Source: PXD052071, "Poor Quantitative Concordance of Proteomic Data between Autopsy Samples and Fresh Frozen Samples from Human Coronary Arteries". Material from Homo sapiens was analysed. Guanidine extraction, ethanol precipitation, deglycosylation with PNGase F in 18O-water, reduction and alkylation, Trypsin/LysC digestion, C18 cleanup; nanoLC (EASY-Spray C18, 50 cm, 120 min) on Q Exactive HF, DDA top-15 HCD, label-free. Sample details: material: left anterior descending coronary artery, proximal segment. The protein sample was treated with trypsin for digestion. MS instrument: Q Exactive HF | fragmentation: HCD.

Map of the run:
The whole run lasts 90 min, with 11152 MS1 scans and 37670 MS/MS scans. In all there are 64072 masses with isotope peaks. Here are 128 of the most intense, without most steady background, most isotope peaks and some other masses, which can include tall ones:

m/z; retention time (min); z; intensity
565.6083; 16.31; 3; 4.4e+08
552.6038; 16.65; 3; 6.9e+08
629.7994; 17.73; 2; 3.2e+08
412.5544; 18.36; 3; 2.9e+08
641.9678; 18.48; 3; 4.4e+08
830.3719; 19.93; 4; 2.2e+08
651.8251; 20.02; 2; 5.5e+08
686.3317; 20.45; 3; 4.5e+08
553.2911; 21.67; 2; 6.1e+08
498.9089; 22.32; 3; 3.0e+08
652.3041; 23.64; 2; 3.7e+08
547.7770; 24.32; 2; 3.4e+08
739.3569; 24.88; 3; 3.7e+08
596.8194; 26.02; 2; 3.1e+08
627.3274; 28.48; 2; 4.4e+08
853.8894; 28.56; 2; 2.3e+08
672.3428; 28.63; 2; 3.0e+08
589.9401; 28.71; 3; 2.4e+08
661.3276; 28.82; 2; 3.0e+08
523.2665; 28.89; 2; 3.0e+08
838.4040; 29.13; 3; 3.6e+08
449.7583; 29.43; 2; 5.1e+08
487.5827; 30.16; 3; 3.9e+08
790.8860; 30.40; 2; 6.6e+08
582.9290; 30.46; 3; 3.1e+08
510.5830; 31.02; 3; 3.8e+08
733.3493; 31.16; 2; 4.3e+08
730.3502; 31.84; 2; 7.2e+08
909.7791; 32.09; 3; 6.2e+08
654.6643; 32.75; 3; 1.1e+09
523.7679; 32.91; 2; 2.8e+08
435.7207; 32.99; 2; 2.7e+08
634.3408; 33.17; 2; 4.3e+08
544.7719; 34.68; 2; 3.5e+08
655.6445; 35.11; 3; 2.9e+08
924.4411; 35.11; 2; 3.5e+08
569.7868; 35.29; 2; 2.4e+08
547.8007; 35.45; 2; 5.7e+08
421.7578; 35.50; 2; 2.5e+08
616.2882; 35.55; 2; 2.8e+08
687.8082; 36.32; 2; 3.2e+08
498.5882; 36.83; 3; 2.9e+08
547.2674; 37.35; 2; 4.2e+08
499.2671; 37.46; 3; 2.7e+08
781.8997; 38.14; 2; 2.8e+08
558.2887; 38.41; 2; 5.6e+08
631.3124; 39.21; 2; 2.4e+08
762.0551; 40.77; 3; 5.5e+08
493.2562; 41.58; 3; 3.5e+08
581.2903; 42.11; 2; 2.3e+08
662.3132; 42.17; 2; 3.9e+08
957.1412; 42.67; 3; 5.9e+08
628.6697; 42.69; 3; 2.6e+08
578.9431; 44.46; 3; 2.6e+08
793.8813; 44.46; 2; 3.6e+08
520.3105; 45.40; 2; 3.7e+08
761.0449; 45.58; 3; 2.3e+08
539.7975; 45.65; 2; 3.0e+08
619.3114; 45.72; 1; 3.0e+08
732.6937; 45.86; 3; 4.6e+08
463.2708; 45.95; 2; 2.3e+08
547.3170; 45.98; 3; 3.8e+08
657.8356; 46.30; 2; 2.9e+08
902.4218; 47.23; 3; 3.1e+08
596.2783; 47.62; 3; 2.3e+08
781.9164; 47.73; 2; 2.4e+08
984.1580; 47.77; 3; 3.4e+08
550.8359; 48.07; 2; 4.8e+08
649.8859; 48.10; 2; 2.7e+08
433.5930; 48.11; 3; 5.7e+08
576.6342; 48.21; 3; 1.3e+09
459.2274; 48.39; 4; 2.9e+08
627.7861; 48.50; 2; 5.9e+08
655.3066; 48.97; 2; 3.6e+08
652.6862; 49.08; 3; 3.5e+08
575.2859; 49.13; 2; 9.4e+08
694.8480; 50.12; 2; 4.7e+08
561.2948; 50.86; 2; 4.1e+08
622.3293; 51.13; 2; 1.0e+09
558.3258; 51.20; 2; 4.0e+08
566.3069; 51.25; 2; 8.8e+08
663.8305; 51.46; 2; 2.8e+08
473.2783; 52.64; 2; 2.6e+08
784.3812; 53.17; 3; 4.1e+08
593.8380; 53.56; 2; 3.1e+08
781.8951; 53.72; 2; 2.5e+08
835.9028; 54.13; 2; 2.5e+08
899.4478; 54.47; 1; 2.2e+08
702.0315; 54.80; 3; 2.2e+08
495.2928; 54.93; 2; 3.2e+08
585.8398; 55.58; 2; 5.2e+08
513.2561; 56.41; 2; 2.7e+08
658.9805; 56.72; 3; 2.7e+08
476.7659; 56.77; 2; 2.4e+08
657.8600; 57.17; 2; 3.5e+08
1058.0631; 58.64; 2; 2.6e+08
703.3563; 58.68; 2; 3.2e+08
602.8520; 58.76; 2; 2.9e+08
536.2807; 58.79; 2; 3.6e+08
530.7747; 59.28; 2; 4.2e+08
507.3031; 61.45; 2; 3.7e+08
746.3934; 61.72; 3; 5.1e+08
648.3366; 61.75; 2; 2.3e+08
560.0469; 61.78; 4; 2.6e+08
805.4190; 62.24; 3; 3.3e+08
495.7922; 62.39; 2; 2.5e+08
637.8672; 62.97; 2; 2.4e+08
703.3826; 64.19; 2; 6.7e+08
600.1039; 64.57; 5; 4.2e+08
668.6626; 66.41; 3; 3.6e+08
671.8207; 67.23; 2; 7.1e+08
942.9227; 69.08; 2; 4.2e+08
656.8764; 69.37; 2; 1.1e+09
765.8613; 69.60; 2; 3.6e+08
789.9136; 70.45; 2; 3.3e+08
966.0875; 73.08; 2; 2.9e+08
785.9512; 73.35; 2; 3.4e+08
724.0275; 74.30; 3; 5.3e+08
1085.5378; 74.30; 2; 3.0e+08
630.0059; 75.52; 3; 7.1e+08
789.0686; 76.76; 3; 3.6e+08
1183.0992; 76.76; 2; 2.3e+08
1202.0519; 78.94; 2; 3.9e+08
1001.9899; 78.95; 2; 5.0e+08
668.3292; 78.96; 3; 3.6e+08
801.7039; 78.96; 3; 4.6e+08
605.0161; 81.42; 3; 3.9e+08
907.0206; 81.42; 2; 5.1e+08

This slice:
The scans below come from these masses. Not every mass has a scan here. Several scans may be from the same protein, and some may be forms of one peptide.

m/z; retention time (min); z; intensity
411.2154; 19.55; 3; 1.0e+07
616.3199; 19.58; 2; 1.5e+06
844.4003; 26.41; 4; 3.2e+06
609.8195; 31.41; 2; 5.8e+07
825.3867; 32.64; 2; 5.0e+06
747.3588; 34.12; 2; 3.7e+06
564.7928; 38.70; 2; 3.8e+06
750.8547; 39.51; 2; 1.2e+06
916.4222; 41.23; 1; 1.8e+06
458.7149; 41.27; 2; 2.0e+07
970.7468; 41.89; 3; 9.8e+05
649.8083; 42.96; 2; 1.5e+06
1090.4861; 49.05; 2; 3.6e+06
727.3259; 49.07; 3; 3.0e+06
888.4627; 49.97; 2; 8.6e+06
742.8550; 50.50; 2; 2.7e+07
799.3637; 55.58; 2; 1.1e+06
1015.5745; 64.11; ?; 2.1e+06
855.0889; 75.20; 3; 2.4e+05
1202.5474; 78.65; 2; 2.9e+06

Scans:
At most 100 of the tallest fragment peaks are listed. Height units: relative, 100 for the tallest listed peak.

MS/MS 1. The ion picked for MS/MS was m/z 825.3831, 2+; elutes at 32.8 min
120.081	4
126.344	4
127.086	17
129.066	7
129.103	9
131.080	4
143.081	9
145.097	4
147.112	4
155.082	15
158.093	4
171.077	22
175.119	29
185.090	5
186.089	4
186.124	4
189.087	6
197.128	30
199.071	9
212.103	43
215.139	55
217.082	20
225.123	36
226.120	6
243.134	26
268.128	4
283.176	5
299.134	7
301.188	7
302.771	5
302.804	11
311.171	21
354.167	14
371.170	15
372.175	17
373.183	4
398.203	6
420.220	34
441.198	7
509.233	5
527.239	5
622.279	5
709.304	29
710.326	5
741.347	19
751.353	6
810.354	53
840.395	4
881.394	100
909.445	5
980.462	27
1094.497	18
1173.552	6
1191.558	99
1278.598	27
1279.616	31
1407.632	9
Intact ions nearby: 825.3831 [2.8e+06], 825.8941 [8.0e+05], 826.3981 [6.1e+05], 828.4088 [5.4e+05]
Peptide: ELESPNVATSSDSGTR
Match confidence: very high, 99%
From: Versican core protein (VCAN, P13611)
Explained peaks:
158.093  y1-NH3
171.077  internal-TS-H2O
175.119  y1
185.090  internal-SP
189.087  internal-TS
199.071  internal-ES-H2O
212.103  internal-PN
215.139  a2
217.082  internal-ES
225.123  b2-H2O
243.134  b2
299.134  internal-SPN
311.171  internal-PNV
354.167  b3-H2O
372.175  b3
398.203  internal-SPNV
420.220  y4
441.198  y9++
622.279  y6
709.304  y7
751.353  b7-H2O
810.354  y8
840.395  b8
881.394  y9
980.462  y10
1094.497  y11
1173.552  y12-H2O
1191.558  y12
1278.598  y13
1407.632  y14

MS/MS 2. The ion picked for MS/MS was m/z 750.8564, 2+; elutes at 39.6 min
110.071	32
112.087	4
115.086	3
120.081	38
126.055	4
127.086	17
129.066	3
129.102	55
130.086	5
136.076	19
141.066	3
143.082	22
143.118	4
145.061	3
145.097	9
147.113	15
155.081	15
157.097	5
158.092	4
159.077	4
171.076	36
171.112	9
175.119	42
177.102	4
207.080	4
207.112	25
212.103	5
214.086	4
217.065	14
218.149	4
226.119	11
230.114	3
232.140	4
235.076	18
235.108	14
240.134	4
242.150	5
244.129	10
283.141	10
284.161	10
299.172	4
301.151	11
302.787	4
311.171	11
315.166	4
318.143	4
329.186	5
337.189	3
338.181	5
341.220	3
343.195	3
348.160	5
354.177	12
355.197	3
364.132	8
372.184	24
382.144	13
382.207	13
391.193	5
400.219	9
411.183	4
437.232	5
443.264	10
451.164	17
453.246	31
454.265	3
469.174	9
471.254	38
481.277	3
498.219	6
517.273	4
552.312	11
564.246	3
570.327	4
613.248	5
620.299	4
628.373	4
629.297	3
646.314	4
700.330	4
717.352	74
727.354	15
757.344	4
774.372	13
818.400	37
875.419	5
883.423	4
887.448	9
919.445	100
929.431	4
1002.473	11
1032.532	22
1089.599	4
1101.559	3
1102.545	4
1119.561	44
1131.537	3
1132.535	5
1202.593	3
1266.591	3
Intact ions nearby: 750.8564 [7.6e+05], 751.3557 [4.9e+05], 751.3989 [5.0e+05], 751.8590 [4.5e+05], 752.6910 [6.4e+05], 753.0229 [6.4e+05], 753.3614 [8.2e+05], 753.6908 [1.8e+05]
Peptide: SFM[+15.9949]SLTTPTQSER
Match confidence: very high, 99%
From: Versican core protein (VCAN, P13611)
Explained peaks:
112.087  imm. R-NH3
120.081  imm. F
158.092  y1-NH3
175.119  y1
207.112  a2
235.108  b2
318.143  b3-CH4SO
348.160  internal-M[+15.9949]SL
364.132  b3-H2O
382.144  b3
391.193  y3
451.164  b4-H2O
469.174  b4
564.246  b5-H2O
620.299  y5
700.330  y6-NH3
717.352  y6
818.400  y7
919.445  y8
1032.532  y9
1101.559  y10-H2O
1102.545  y10-NH3
1119.561  y10
1202.593  y11-CH4SO
1266.591  y11

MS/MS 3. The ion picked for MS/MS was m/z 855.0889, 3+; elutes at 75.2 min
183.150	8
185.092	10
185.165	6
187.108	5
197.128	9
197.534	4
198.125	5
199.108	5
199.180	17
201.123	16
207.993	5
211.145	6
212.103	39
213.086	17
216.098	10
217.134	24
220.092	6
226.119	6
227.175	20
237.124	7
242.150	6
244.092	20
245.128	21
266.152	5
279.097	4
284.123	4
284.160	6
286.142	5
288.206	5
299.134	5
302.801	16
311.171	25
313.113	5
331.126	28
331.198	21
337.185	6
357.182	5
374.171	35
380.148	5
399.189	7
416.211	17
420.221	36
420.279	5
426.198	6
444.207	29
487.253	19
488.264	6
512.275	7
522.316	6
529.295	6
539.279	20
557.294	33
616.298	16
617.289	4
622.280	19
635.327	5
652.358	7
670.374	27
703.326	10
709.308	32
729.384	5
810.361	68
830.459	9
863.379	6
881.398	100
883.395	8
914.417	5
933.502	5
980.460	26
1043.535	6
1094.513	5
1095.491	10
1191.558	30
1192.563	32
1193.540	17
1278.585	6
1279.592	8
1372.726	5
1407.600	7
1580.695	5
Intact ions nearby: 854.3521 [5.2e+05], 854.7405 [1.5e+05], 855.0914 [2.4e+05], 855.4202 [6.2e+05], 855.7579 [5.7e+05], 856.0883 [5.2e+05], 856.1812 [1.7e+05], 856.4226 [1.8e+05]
Against scan 1, the neutral mass is about 913.49 Da heavier. Recurring here: scan 1's y6, y7, y8, y9, y10, y11, y12 and y13.
Peptide: SDQLILPFELESPNVATSSDSGTR
Match confidence: very high, 99%
From: Versican core protein (VCAN, P13611)
Explained peaks:
183.150  internal-LP-CO
185.092  internal-SP
199.180  internal-LI-CO
211.145  internal-LP
212.103  internal-PN
216.098  internal-DQ-CO
217.134  internal-PF-CO
227.175  internal-LI
242.150  internal-QL
244.092  internal-DQ
245.128  internal-PF
299.134  internal-SPN
311.171  internal-PNV
313.113  b3-H2O
331.126  b3
374.171  internal-PFE
416.211  a4
420.221  y4
426.198  b4-H2O
444.207  b4
487.253  internal-LPFE
529.295  a5
539.279  b5-H2O
557.294  b5
616.298  internal-PFELE
622.280  y6
652.358  b6-H2O
670.374  b6
703.326  internal-PFELES
709.308  y7
810.361  y8
863.379  y9-H2O
881.398  y9
980.460  y10
1043.535  b9
1094.513  y11
1191.558  y12
1192.563  y12 M+1
1278.585  y13
1279.592  y13 M+1
1372.726  b12

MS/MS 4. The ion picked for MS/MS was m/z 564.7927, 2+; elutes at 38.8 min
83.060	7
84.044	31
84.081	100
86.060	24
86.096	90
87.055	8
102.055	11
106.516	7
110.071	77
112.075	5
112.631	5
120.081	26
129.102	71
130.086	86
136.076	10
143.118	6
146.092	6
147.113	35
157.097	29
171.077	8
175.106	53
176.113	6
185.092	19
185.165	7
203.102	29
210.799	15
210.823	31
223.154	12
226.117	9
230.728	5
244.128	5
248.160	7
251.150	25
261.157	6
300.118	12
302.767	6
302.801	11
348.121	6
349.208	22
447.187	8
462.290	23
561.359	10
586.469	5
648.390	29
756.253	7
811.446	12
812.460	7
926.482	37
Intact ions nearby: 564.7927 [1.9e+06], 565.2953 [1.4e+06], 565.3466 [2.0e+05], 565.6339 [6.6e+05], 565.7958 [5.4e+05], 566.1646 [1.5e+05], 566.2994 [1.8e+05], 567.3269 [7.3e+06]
Peptide: TTDYSVLTTK
Match confidence: very high, 99%
From: Versican core protein (VCAN, P13611)
Explained peaks:
84.081  imm. K-NH3
86.096  imm. L/I
129.102  y1-H2O
130.086  y1-NH3
136.076  imm. Y
147.113  y1
175.106  a2
185.092  b2-H2O
203.102  b2
248.160  y2
300.118  b3-H2O
349.208  y3
462.290  y4
561.359  y5
648.390  y6
926.482  y8

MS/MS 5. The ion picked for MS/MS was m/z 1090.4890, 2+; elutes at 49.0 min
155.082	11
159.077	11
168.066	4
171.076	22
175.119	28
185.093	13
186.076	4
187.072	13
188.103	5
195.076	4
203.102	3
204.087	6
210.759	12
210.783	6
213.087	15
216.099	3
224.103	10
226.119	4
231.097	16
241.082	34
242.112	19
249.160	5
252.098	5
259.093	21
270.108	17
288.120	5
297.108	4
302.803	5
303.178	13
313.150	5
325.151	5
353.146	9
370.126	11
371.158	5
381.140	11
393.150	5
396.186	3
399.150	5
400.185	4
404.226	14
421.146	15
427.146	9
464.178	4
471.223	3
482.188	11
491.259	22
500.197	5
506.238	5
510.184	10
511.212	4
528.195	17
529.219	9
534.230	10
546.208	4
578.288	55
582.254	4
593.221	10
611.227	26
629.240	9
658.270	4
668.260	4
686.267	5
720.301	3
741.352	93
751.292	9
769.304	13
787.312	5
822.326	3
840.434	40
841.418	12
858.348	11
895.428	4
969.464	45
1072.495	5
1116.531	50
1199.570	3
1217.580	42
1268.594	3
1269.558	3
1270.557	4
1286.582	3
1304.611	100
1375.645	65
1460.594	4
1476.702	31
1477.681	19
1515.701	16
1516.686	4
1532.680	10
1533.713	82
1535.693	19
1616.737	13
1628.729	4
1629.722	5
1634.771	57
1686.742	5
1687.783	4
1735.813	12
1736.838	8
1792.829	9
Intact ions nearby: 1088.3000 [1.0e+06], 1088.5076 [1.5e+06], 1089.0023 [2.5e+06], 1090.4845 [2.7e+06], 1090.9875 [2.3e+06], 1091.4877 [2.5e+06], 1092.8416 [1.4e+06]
Peptide: EEEGTTGTASTFEVYSSTQR
Match confidence: very high, 99%
From: Versican core protein (VCAN, P13611)
Explained peaks:
159.077  internal-GT
175.119  y1
185.093  internal-TT-H2O
187.072  internal-EG
203.102  internal-TT
231.097  a2
241.082  b2-H2O
259.093  b2
270.108  internal-EGT-H2O
288.120  internal-EGT
303.178  y2
370.126  b3-H2O
404.226  y3
427.146  b4-H2O
491.259  y4
528.195  b5-H2O
546.208  b5
578.288  y5
629.240  b6-H2O
686.267  b7-H2O
741.352  y6
787.312  b8-H2O
858.348  b9-H2O
969.464  y8
1116.531  y9
1199.570  y10-H2O
1217.580  y10
1304.611  y11
1375.645  y12
1476.702  y13
1515.701  y14-H2O
1516.686  y14-NH3
1533.713  y14
1634.771  y15
1735.813  y16
1792.829  y17

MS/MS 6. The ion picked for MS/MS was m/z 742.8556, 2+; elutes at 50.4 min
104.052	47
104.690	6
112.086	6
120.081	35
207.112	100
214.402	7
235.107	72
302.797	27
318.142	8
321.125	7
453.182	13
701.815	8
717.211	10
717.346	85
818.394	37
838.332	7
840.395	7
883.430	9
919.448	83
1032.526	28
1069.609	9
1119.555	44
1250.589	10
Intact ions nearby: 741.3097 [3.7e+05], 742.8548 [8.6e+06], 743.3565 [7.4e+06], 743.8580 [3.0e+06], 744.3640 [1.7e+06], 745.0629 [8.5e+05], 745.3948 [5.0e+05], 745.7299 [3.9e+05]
Compared with scan 2, the neutral mass is about 16.00 Da lighter. Recurring here: scan 2's b2, y6, y7, y8, y9 and y10. Shifted by that mass: scan 2's b4 to 453.182, y11 to 1250.589.
Peptide: SFMSLTTPTQSER
Match confidence: very high, 99%
From: Versican core protein (VCAN, P13611)
Explained peaks:
104.052  imm. M
112.086  imm. R-NH3
120.081  imm. F
207.112  a2
235.107  b2
453.182  b4
717.346  y6
818.394  y7
919.448  y8
1032.526  y9
1119.555  y10
1250.589  y11

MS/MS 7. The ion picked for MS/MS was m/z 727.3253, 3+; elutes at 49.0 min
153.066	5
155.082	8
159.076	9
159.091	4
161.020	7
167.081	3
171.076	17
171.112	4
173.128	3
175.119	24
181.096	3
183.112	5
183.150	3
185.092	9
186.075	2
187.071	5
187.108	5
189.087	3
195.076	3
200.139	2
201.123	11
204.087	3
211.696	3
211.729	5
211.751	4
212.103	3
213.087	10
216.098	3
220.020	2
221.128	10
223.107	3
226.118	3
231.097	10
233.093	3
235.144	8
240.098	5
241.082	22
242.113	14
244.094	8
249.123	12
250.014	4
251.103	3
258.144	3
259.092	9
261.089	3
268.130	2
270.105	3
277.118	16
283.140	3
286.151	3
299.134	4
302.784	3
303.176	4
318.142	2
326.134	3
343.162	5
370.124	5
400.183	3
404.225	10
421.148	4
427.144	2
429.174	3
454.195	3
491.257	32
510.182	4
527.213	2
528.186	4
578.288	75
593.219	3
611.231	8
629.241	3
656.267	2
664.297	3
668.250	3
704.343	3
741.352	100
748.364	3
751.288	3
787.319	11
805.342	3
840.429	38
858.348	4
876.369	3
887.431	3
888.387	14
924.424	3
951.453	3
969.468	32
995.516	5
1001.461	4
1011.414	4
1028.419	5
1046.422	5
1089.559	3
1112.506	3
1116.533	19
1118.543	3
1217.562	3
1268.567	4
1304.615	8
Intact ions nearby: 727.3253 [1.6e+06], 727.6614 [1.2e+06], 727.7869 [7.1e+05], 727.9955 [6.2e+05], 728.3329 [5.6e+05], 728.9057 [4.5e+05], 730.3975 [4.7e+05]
Same neutral mass as scan 5, in a different charge state and at about the same time. Recurring here: that scan's y3, y4, y5, y6, y8, y9, y10 and y11.
Peptide: EEEGTTGTASTFEVYSSTQR
Match confidence: very high, 99%
From: Versican core protein (VCAN, P13611)
Explained peaks:
159.076  internal-GT
171.076  internal-ST-H2O
175.119  y1
187.071  internal-EG
189.087  internal-ST
221.128  internal-TF-CO
223.107  internal-YS-CO
231.097  a2
233.093  internal-YS-H2O
241.082  b2-H2O
249.123  internal-TF
251.103  internal-YS
259.092  b2
277.118  internal-FE
286.151  y2-NH3
303.176  y2
370.124  b3-H2O
404.225  y3
427.144  b4-H2O
491.257  y4
528.186  b5-H2O
578.288  y5
629.241  b6-H2O
741.352  y6
787.319  b8-H2O
840.429  y7
858.348  b9-H2O
876.369  b9
951.453  y8-H2O
969.468  y8
1046.422  b11-H2O
1116.533  y9
1217.562  y10
1304.615  y11

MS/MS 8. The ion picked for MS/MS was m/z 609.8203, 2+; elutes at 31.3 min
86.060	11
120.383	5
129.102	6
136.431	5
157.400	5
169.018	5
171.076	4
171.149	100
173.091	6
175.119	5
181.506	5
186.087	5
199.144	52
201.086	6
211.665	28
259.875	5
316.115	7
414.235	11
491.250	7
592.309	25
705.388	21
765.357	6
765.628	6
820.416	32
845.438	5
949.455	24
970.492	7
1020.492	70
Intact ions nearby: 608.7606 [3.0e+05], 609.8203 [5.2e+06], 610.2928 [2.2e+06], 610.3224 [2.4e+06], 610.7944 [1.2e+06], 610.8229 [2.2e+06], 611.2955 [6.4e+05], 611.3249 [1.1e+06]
Peptide: VVAEN[+0.9840]ITQTSR
Match confidence: very high, 99%
From: Versican core protein (VCAN, P13611)
Explained peaks:
171.149  a2
173.091  internal-AE-CO
175.119  y1
199.144  b2
201.086  internal-AE
316.115  internal-AEN[+0.9840]
592.309  y5
705.388  y6
820.416  y7
949.455  y8
1020.492  y9

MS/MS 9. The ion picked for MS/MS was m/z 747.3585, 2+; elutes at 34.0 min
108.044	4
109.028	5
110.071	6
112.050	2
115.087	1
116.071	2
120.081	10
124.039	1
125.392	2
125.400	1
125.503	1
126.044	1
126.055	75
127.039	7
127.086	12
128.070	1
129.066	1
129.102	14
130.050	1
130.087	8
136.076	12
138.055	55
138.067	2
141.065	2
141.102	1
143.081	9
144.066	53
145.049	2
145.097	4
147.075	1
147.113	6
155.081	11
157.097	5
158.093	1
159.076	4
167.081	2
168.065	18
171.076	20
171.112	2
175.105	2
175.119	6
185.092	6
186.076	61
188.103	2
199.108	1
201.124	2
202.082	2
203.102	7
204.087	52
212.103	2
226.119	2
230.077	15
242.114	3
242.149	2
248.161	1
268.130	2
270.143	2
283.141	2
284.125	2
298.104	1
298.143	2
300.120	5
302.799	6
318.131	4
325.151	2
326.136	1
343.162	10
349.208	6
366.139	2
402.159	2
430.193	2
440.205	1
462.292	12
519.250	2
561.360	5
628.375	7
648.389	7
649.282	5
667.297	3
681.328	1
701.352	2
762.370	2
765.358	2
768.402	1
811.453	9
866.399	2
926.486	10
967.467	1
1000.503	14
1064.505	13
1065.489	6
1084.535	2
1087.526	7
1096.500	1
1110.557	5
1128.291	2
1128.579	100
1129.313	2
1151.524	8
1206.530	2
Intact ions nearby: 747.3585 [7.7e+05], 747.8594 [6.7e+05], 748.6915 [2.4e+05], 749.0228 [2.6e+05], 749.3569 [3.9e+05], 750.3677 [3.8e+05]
Peptide: TTDYSVLTTK + O-linked sugar of composition HexNAc1Hex1 (+365.132 Da) (site open)
Match confidence: high, 90%
From: Versican core protein (VCAN, P13611)
Explained peaks:
129.102  y1-H2O
130.087  y1-NH3
136.076  imm. Y
138.055  oxonium HexNAc fragment
144.066  oxonium HexNAc fragment
147.113  y1
168.065  oxonium HexNAc-2H2O
175.105  a2
185.092  b2-H2O
186.076  oxonium HexNAc-H2O
203.102  b2
204.087  oxonium HexNAc
248.161  y2
300.120  b3-H2O
318.131  b3
349.208  y3
366.139  oxonium HexHexNAc
462.292  y4
561.360  y5
648.389  y6
649.282  b6-H2O
667.297  b6
762.370  b7-H2O
811.453  y7
926.486  y8
1128.579  Y0

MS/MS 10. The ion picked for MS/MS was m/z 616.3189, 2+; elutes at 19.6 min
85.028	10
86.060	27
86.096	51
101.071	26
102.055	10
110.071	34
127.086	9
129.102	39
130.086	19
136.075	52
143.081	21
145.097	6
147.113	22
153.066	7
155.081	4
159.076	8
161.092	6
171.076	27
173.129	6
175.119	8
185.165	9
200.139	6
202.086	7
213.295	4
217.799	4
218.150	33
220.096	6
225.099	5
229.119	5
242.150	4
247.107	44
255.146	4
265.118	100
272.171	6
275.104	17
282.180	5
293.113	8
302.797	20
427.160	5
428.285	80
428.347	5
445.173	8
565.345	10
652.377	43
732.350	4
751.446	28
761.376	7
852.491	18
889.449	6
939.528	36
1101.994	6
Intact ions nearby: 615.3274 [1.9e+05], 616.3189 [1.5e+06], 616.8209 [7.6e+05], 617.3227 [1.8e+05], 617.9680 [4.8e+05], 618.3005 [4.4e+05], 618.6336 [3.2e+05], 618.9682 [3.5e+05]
Peptide: EYSTVSHPIAK
Match confidence: very high, 99%
From: Versican core protein (VCAN, P13611)
Explained peaks:
86.096  imm. L/I
102.055  a1
110.071  imm. H
129.102  y1-H2O
130.086  y1-NH3
136.075  imm. Y
147.113  y1
200.139  y2-H2O
218.150  y2
225.099  internal-SH
265.118  a2
275.104  b2-H2O
282.180  internal-PIA
293.113  b2
428.285  y4
565.345  y5
652.377  y6
751.446  y7
852.491  y8
939.528  y9

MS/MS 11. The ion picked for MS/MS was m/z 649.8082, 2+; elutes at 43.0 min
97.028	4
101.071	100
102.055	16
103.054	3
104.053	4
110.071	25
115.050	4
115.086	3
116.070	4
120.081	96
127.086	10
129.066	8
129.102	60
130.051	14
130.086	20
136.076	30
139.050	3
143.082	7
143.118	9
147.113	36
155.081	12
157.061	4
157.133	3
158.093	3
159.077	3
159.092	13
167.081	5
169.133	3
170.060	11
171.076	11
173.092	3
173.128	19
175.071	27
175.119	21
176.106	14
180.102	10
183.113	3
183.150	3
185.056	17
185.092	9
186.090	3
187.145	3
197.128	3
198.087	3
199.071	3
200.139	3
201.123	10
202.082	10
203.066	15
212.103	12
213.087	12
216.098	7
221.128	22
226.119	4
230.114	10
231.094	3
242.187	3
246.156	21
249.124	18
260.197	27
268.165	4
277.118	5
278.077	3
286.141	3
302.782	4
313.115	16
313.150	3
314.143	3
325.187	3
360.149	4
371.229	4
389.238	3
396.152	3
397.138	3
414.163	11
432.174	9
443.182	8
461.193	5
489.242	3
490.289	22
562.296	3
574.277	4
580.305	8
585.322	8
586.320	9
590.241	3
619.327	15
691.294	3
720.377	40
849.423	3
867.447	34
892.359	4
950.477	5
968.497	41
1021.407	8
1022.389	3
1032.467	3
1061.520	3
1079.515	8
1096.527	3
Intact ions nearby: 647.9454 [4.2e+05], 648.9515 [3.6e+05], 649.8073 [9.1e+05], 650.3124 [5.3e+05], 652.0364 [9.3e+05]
Peptide: DSQTFTETELK
Match confidence: very high, 99%
From: Versican core protein (VCAN, P13611)
Explained peaks:
101.071  imm. Q
102.055  imm. E
120.081  imm. F
129.102  y1-H2O
130.086  y1-NH3
147.113  y1
175.071  a2
185.056  b2-H2O
203.066  b2
242.187  y2-H2O
260.197  y2
313.115  b3-H2O
371.229  y3-H2O
389.238  y3
414.163  b4-H2O
432.174  b4
490.289  y4
619.327  y5
720.377  y6
867.447  y7
892.359  b8-H2O
950.477  y8-H2O
968.497  y8
1021.407  b9-H2O
1022.389  b9-NH3
1079.515  y9-NH3

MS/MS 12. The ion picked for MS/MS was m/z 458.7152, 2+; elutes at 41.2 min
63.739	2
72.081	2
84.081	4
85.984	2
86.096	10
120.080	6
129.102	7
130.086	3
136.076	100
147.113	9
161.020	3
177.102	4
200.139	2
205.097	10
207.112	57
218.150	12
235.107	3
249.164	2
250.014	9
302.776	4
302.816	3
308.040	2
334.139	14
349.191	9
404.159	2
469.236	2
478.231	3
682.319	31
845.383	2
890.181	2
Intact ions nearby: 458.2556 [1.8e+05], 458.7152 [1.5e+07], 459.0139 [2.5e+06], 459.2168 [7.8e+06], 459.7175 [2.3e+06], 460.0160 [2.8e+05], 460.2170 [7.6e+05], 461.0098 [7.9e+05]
Peptide: AYGFEMAK
Match confidence: very high, 99%
From: Versican core protein (VCAN, P13611)
Explained peaks:
84.081  imm. K-NH3
120.080  imm. F
129.102  y1-H2O
130.086  y1-NH3
136.076  imm. Y
147.113  y1
177.102  internal-GF-CO
200.139  y2-H2O
205.097  internal-GF
207.112  a2
218.150  y2
235.107  b2
334.139  internal-GFE
349.191  y3
478.231  y4
682.319  y6
845.383  y7

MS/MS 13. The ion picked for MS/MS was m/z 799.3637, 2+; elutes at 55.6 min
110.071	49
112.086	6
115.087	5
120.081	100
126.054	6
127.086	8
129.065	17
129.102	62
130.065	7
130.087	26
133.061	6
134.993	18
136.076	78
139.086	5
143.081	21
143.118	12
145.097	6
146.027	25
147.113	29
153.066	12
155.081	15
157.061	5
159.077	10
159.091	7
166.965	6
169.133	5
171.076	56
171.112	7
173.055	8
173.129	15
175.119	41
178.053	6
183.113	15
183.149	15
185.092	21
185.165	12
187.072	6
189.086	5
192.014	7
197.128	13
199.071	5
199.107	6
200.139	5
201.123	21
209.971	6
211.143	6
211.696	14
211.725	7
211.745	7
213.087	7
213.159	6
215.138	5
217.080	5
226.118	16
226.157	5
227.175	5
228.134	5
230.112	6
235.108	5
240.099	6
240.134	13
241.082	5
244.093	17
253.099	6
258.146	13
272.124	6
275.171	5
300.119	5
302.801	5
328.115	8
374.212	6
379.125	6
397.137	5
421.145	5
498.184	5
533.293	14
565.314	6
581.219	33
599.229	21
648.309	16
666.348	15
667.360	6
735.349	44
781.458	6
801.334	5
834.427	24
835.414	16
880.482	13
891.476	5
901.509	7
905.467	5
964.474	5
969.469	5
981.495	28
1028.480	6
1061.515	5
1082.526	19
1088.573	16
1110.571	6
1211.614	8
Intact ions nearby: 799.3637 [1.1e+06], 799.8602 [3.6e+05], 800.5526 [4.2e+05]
Peptide: [-17.0265]-QESSTTFVSDGSLEK
Match confidence: very high, 99%
From: Versican core protein (VCAN, P13611)
Explained peaks:
120.081  imm. F
129.102  y1-H2O
130.087  y1-NH3
147.113  y1
213.087  a2
241.082  b2
258.146  y2-H2O
300.119  a3
328.115  b3
397.137  b4-H2O
498.184  b5-H2O
533.293  y5
599.229  b6-H2O
648.309  y6
735.349  y7
834.427  y8
964.474  y9-NH3
981.495  y9
1082.526  y10

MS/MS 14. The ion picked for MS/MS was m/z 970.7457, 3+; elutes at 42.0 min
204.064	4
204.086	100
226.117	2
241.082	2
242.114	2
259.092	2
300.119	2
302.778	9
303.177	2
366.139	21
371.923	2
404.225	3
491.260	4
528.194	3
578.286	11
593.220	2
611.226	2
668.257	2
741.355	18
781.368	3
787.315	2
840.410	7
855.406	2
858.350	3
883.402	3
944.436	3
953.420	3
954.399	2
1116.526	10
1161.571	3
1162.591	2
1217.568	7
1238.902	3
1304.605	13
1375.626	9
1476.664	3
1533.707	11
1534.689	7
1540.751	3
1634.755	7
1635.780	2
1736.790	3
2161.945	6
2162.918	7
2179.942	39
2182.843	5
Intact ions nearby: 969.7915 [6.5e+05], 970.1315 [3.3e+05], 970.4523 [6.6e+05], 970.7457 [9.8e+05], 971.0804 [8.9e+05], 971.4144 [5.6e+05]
Peptide: EEEGTTGTASTFEVYSSTQR with O-linked sugar of composition HexNAc2Hex2 (+730.264 Da); the site is not settled
Match confidence: high, 90%
From: Versican core protein (VCAN, P13611)
Explained peaks:
204.086  oxonium HexNAc
241.082  b2-H2O
259.092  b2
303.177  y2
366.139  oxonium HexHexNAc
404.225  y3
491.260  y4
528.194  oxonium Hex2HexNAc
578.286  y5
741.355  y6
787.315  b8-H2O
840.410  y7
858.350  b9-H2O
1116.526  y9
1217.568  y10
1304.605  y11
1375.626  y12
1533.707  y14
1634.755  y15
2179.942  Y0

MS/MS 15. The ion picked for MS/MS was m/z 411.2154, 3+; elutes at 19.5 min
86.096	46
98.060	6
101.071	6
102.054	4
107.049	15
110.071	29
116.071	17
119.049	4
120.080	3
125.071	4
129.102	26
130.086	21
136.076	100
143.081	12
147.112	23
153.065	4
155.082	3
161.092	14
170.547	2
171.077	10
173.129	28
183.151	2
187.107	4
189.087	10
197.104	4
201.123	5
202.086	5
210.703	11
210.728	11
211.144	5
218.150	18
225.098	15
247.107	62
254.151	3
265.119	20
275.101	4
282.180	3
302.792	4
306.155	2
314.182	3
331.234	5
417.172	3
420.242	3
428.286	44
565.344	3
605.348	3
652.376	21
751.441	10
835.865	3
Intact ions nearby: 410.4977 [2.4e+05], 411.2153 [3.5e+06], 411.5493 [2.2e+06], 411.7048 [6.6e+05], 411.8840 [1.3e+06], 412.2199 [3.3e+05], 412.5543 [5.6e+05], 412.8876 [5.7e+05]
Same neutral mass as scan 10, at another charge and at about the same time. Recurring here: that scan's y1, y2, y4, y5, y6 and y7.
Peptide: EYSTVSHPIAK
Match confidence: very high, 99%
From: Versican core protein (VCAN, P13611)
Explained peaks:
86.096  imm. L/I
102.054  a1
110.071  imm. H
129.102  y1-H2O
130.086  y1-NH3
136.076  imm. Y
147.112  y1
161.092  internal-ST-CO
171.077  internal-ST-H2O
183.151  internal-PI-CO
187.107  internal-VS
189.087  internal-ST
197.104  internal-SH-CO
201.123  y2-NH3
211.144  internal-PI
218.150  y2
225.098  internal-SH
265.119  a2
275.101  b2-H2O
282.180  internal-PIA
331.234  y3
428.286  y4
565.344  y5
652.376  y6
751.441  y7

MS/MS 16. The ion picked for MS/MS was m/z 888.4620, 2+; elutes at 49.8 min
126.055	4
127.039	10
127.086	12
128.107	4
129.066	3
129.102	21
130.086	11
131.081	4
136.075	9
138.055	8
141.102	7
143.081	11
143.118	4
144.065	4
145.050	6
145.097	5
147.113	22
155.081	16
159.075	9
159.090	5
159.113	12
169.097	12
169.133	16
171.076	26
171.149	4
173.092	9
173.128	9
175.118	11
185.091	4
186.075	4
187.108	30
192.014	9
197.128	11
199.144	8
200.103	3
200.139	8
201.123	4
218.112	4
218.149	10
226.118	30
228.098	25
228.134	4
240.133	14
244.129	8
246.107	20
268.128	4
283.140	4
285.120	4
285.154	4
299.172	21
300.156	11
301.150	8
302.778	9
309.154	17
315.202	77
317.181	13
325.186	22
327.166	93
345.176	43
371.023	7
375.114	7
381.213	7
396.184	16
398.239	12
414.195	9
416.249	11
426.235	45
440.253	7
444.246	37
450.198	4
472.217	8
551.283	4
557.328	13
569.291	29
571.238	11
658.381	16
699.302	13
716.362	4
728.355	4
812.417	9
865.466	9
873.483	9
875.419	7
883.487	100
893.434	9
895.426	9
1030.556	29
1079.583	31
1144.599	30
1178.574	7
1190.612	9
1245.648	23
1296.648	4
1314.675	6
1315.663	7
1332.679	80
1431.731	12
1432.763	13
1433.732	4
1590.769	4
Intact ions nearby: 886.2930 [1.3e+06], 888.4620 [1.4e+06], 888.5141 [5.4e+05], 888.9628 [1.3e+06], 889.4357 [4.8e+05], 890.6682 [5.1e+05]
Peptide: VSGTVSTNFPQTIEPAK
Match confidence: very high, 99%
From: Versican core protein (VCAN, P13611)
Explained peaks:
129.102  y1-H2O
130.086  y1-NH3
131.081  internal-GT-CO
147.113  y1
159.075  internal-GT
159.113  a2
169.097  b2-H2O
187.108  b2
200.139  y2-H2O
201.123  y2-NH3
218.149  y2
226.118  b3-H2O
228.098  internal-SGT-H2O
244.129  b3
246.107  internal-SGT
315.202  y3
317.181  a4
327.166  b4-H2O
345.176  b4
416.249  a5
426.235  b5-H2O
440.253  internal-PQTI
444.246  b5
450.198  internal-STNF
557.328  y5
569.291  internal-PQTIE
658.381  y6
728.355  b8-H2O
875.419  b9-H2O
883.487  y8
893.434  b9
1030.556  y9
1144.599  y10
1245.648  y11
1314.675  b13-H2O
1315.663  b13-NH3
1332.679  b13

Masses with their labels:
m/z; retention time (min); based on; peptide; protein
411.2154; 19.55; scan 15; EYSTVSHPIAK; VCAN
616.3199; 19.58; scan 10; EYSTVSHPIAK; VCAN
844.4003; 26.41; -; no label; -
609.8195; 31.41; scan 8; VVAEN[+0.9840]ITQTSR; VCAN
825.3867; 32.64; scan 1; ELESPNVATSSDSGTR; VCAN
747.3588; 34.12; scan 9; TTDYSVLTTK + O-linked sugar of composition HexNAc1Hex1 (+365.132 Da) (site open); VCAN
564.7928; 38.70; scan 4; TTDYSVLTTK; VCAN
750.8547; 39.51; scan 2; SFM[+15.9949]SLTTPTQSER; VCAN
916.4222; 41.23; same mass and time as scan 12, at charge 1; AYGFEMAK; VCAN
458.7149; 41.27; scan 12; AYGFEMAK; VCAN
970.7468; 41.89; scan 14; EEEGTTGTASTFEVYSSTQR and O-linked sugar of composition HexNAc2Hex2 (+730.264 Da), position not fixed by the fragments; VCAN
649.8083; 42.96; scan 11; DSQTFTETELK; VCAN
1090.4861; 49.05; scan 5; EEEGTTGTASTFEVYSSTQR; VCAN
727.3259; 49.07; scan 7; EEEGTTGTASTFEVYSSTQR; VCAN
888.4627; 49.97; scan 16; VSGTVSTNFPQTIEPAK; VCAN
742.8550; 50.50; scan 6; SFMSLTTPTQSER; VCAN
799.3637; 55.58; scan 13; [-17.0265]-QESSTTFVSDGSLEK; VCAN
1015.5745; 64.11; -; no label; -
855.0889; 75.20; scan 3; SDQLILPFELESPNVATSSDSGTR; VCAN
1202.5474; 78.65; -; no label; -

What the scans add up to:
- Scans 1, 2, 3, 4, 5, 6, 7, 8, 9, 10, 11, 12, 13, 14, 15 and 16: 11 peptides of Versican core protein (VCAN, P13611). These scans cover residues 1727-1770, 1772-1784, 1894-1904, 1940-1950, 2080-2096, 2141-2161, 2405-2412 and 2453-2467 of its 3396 residues.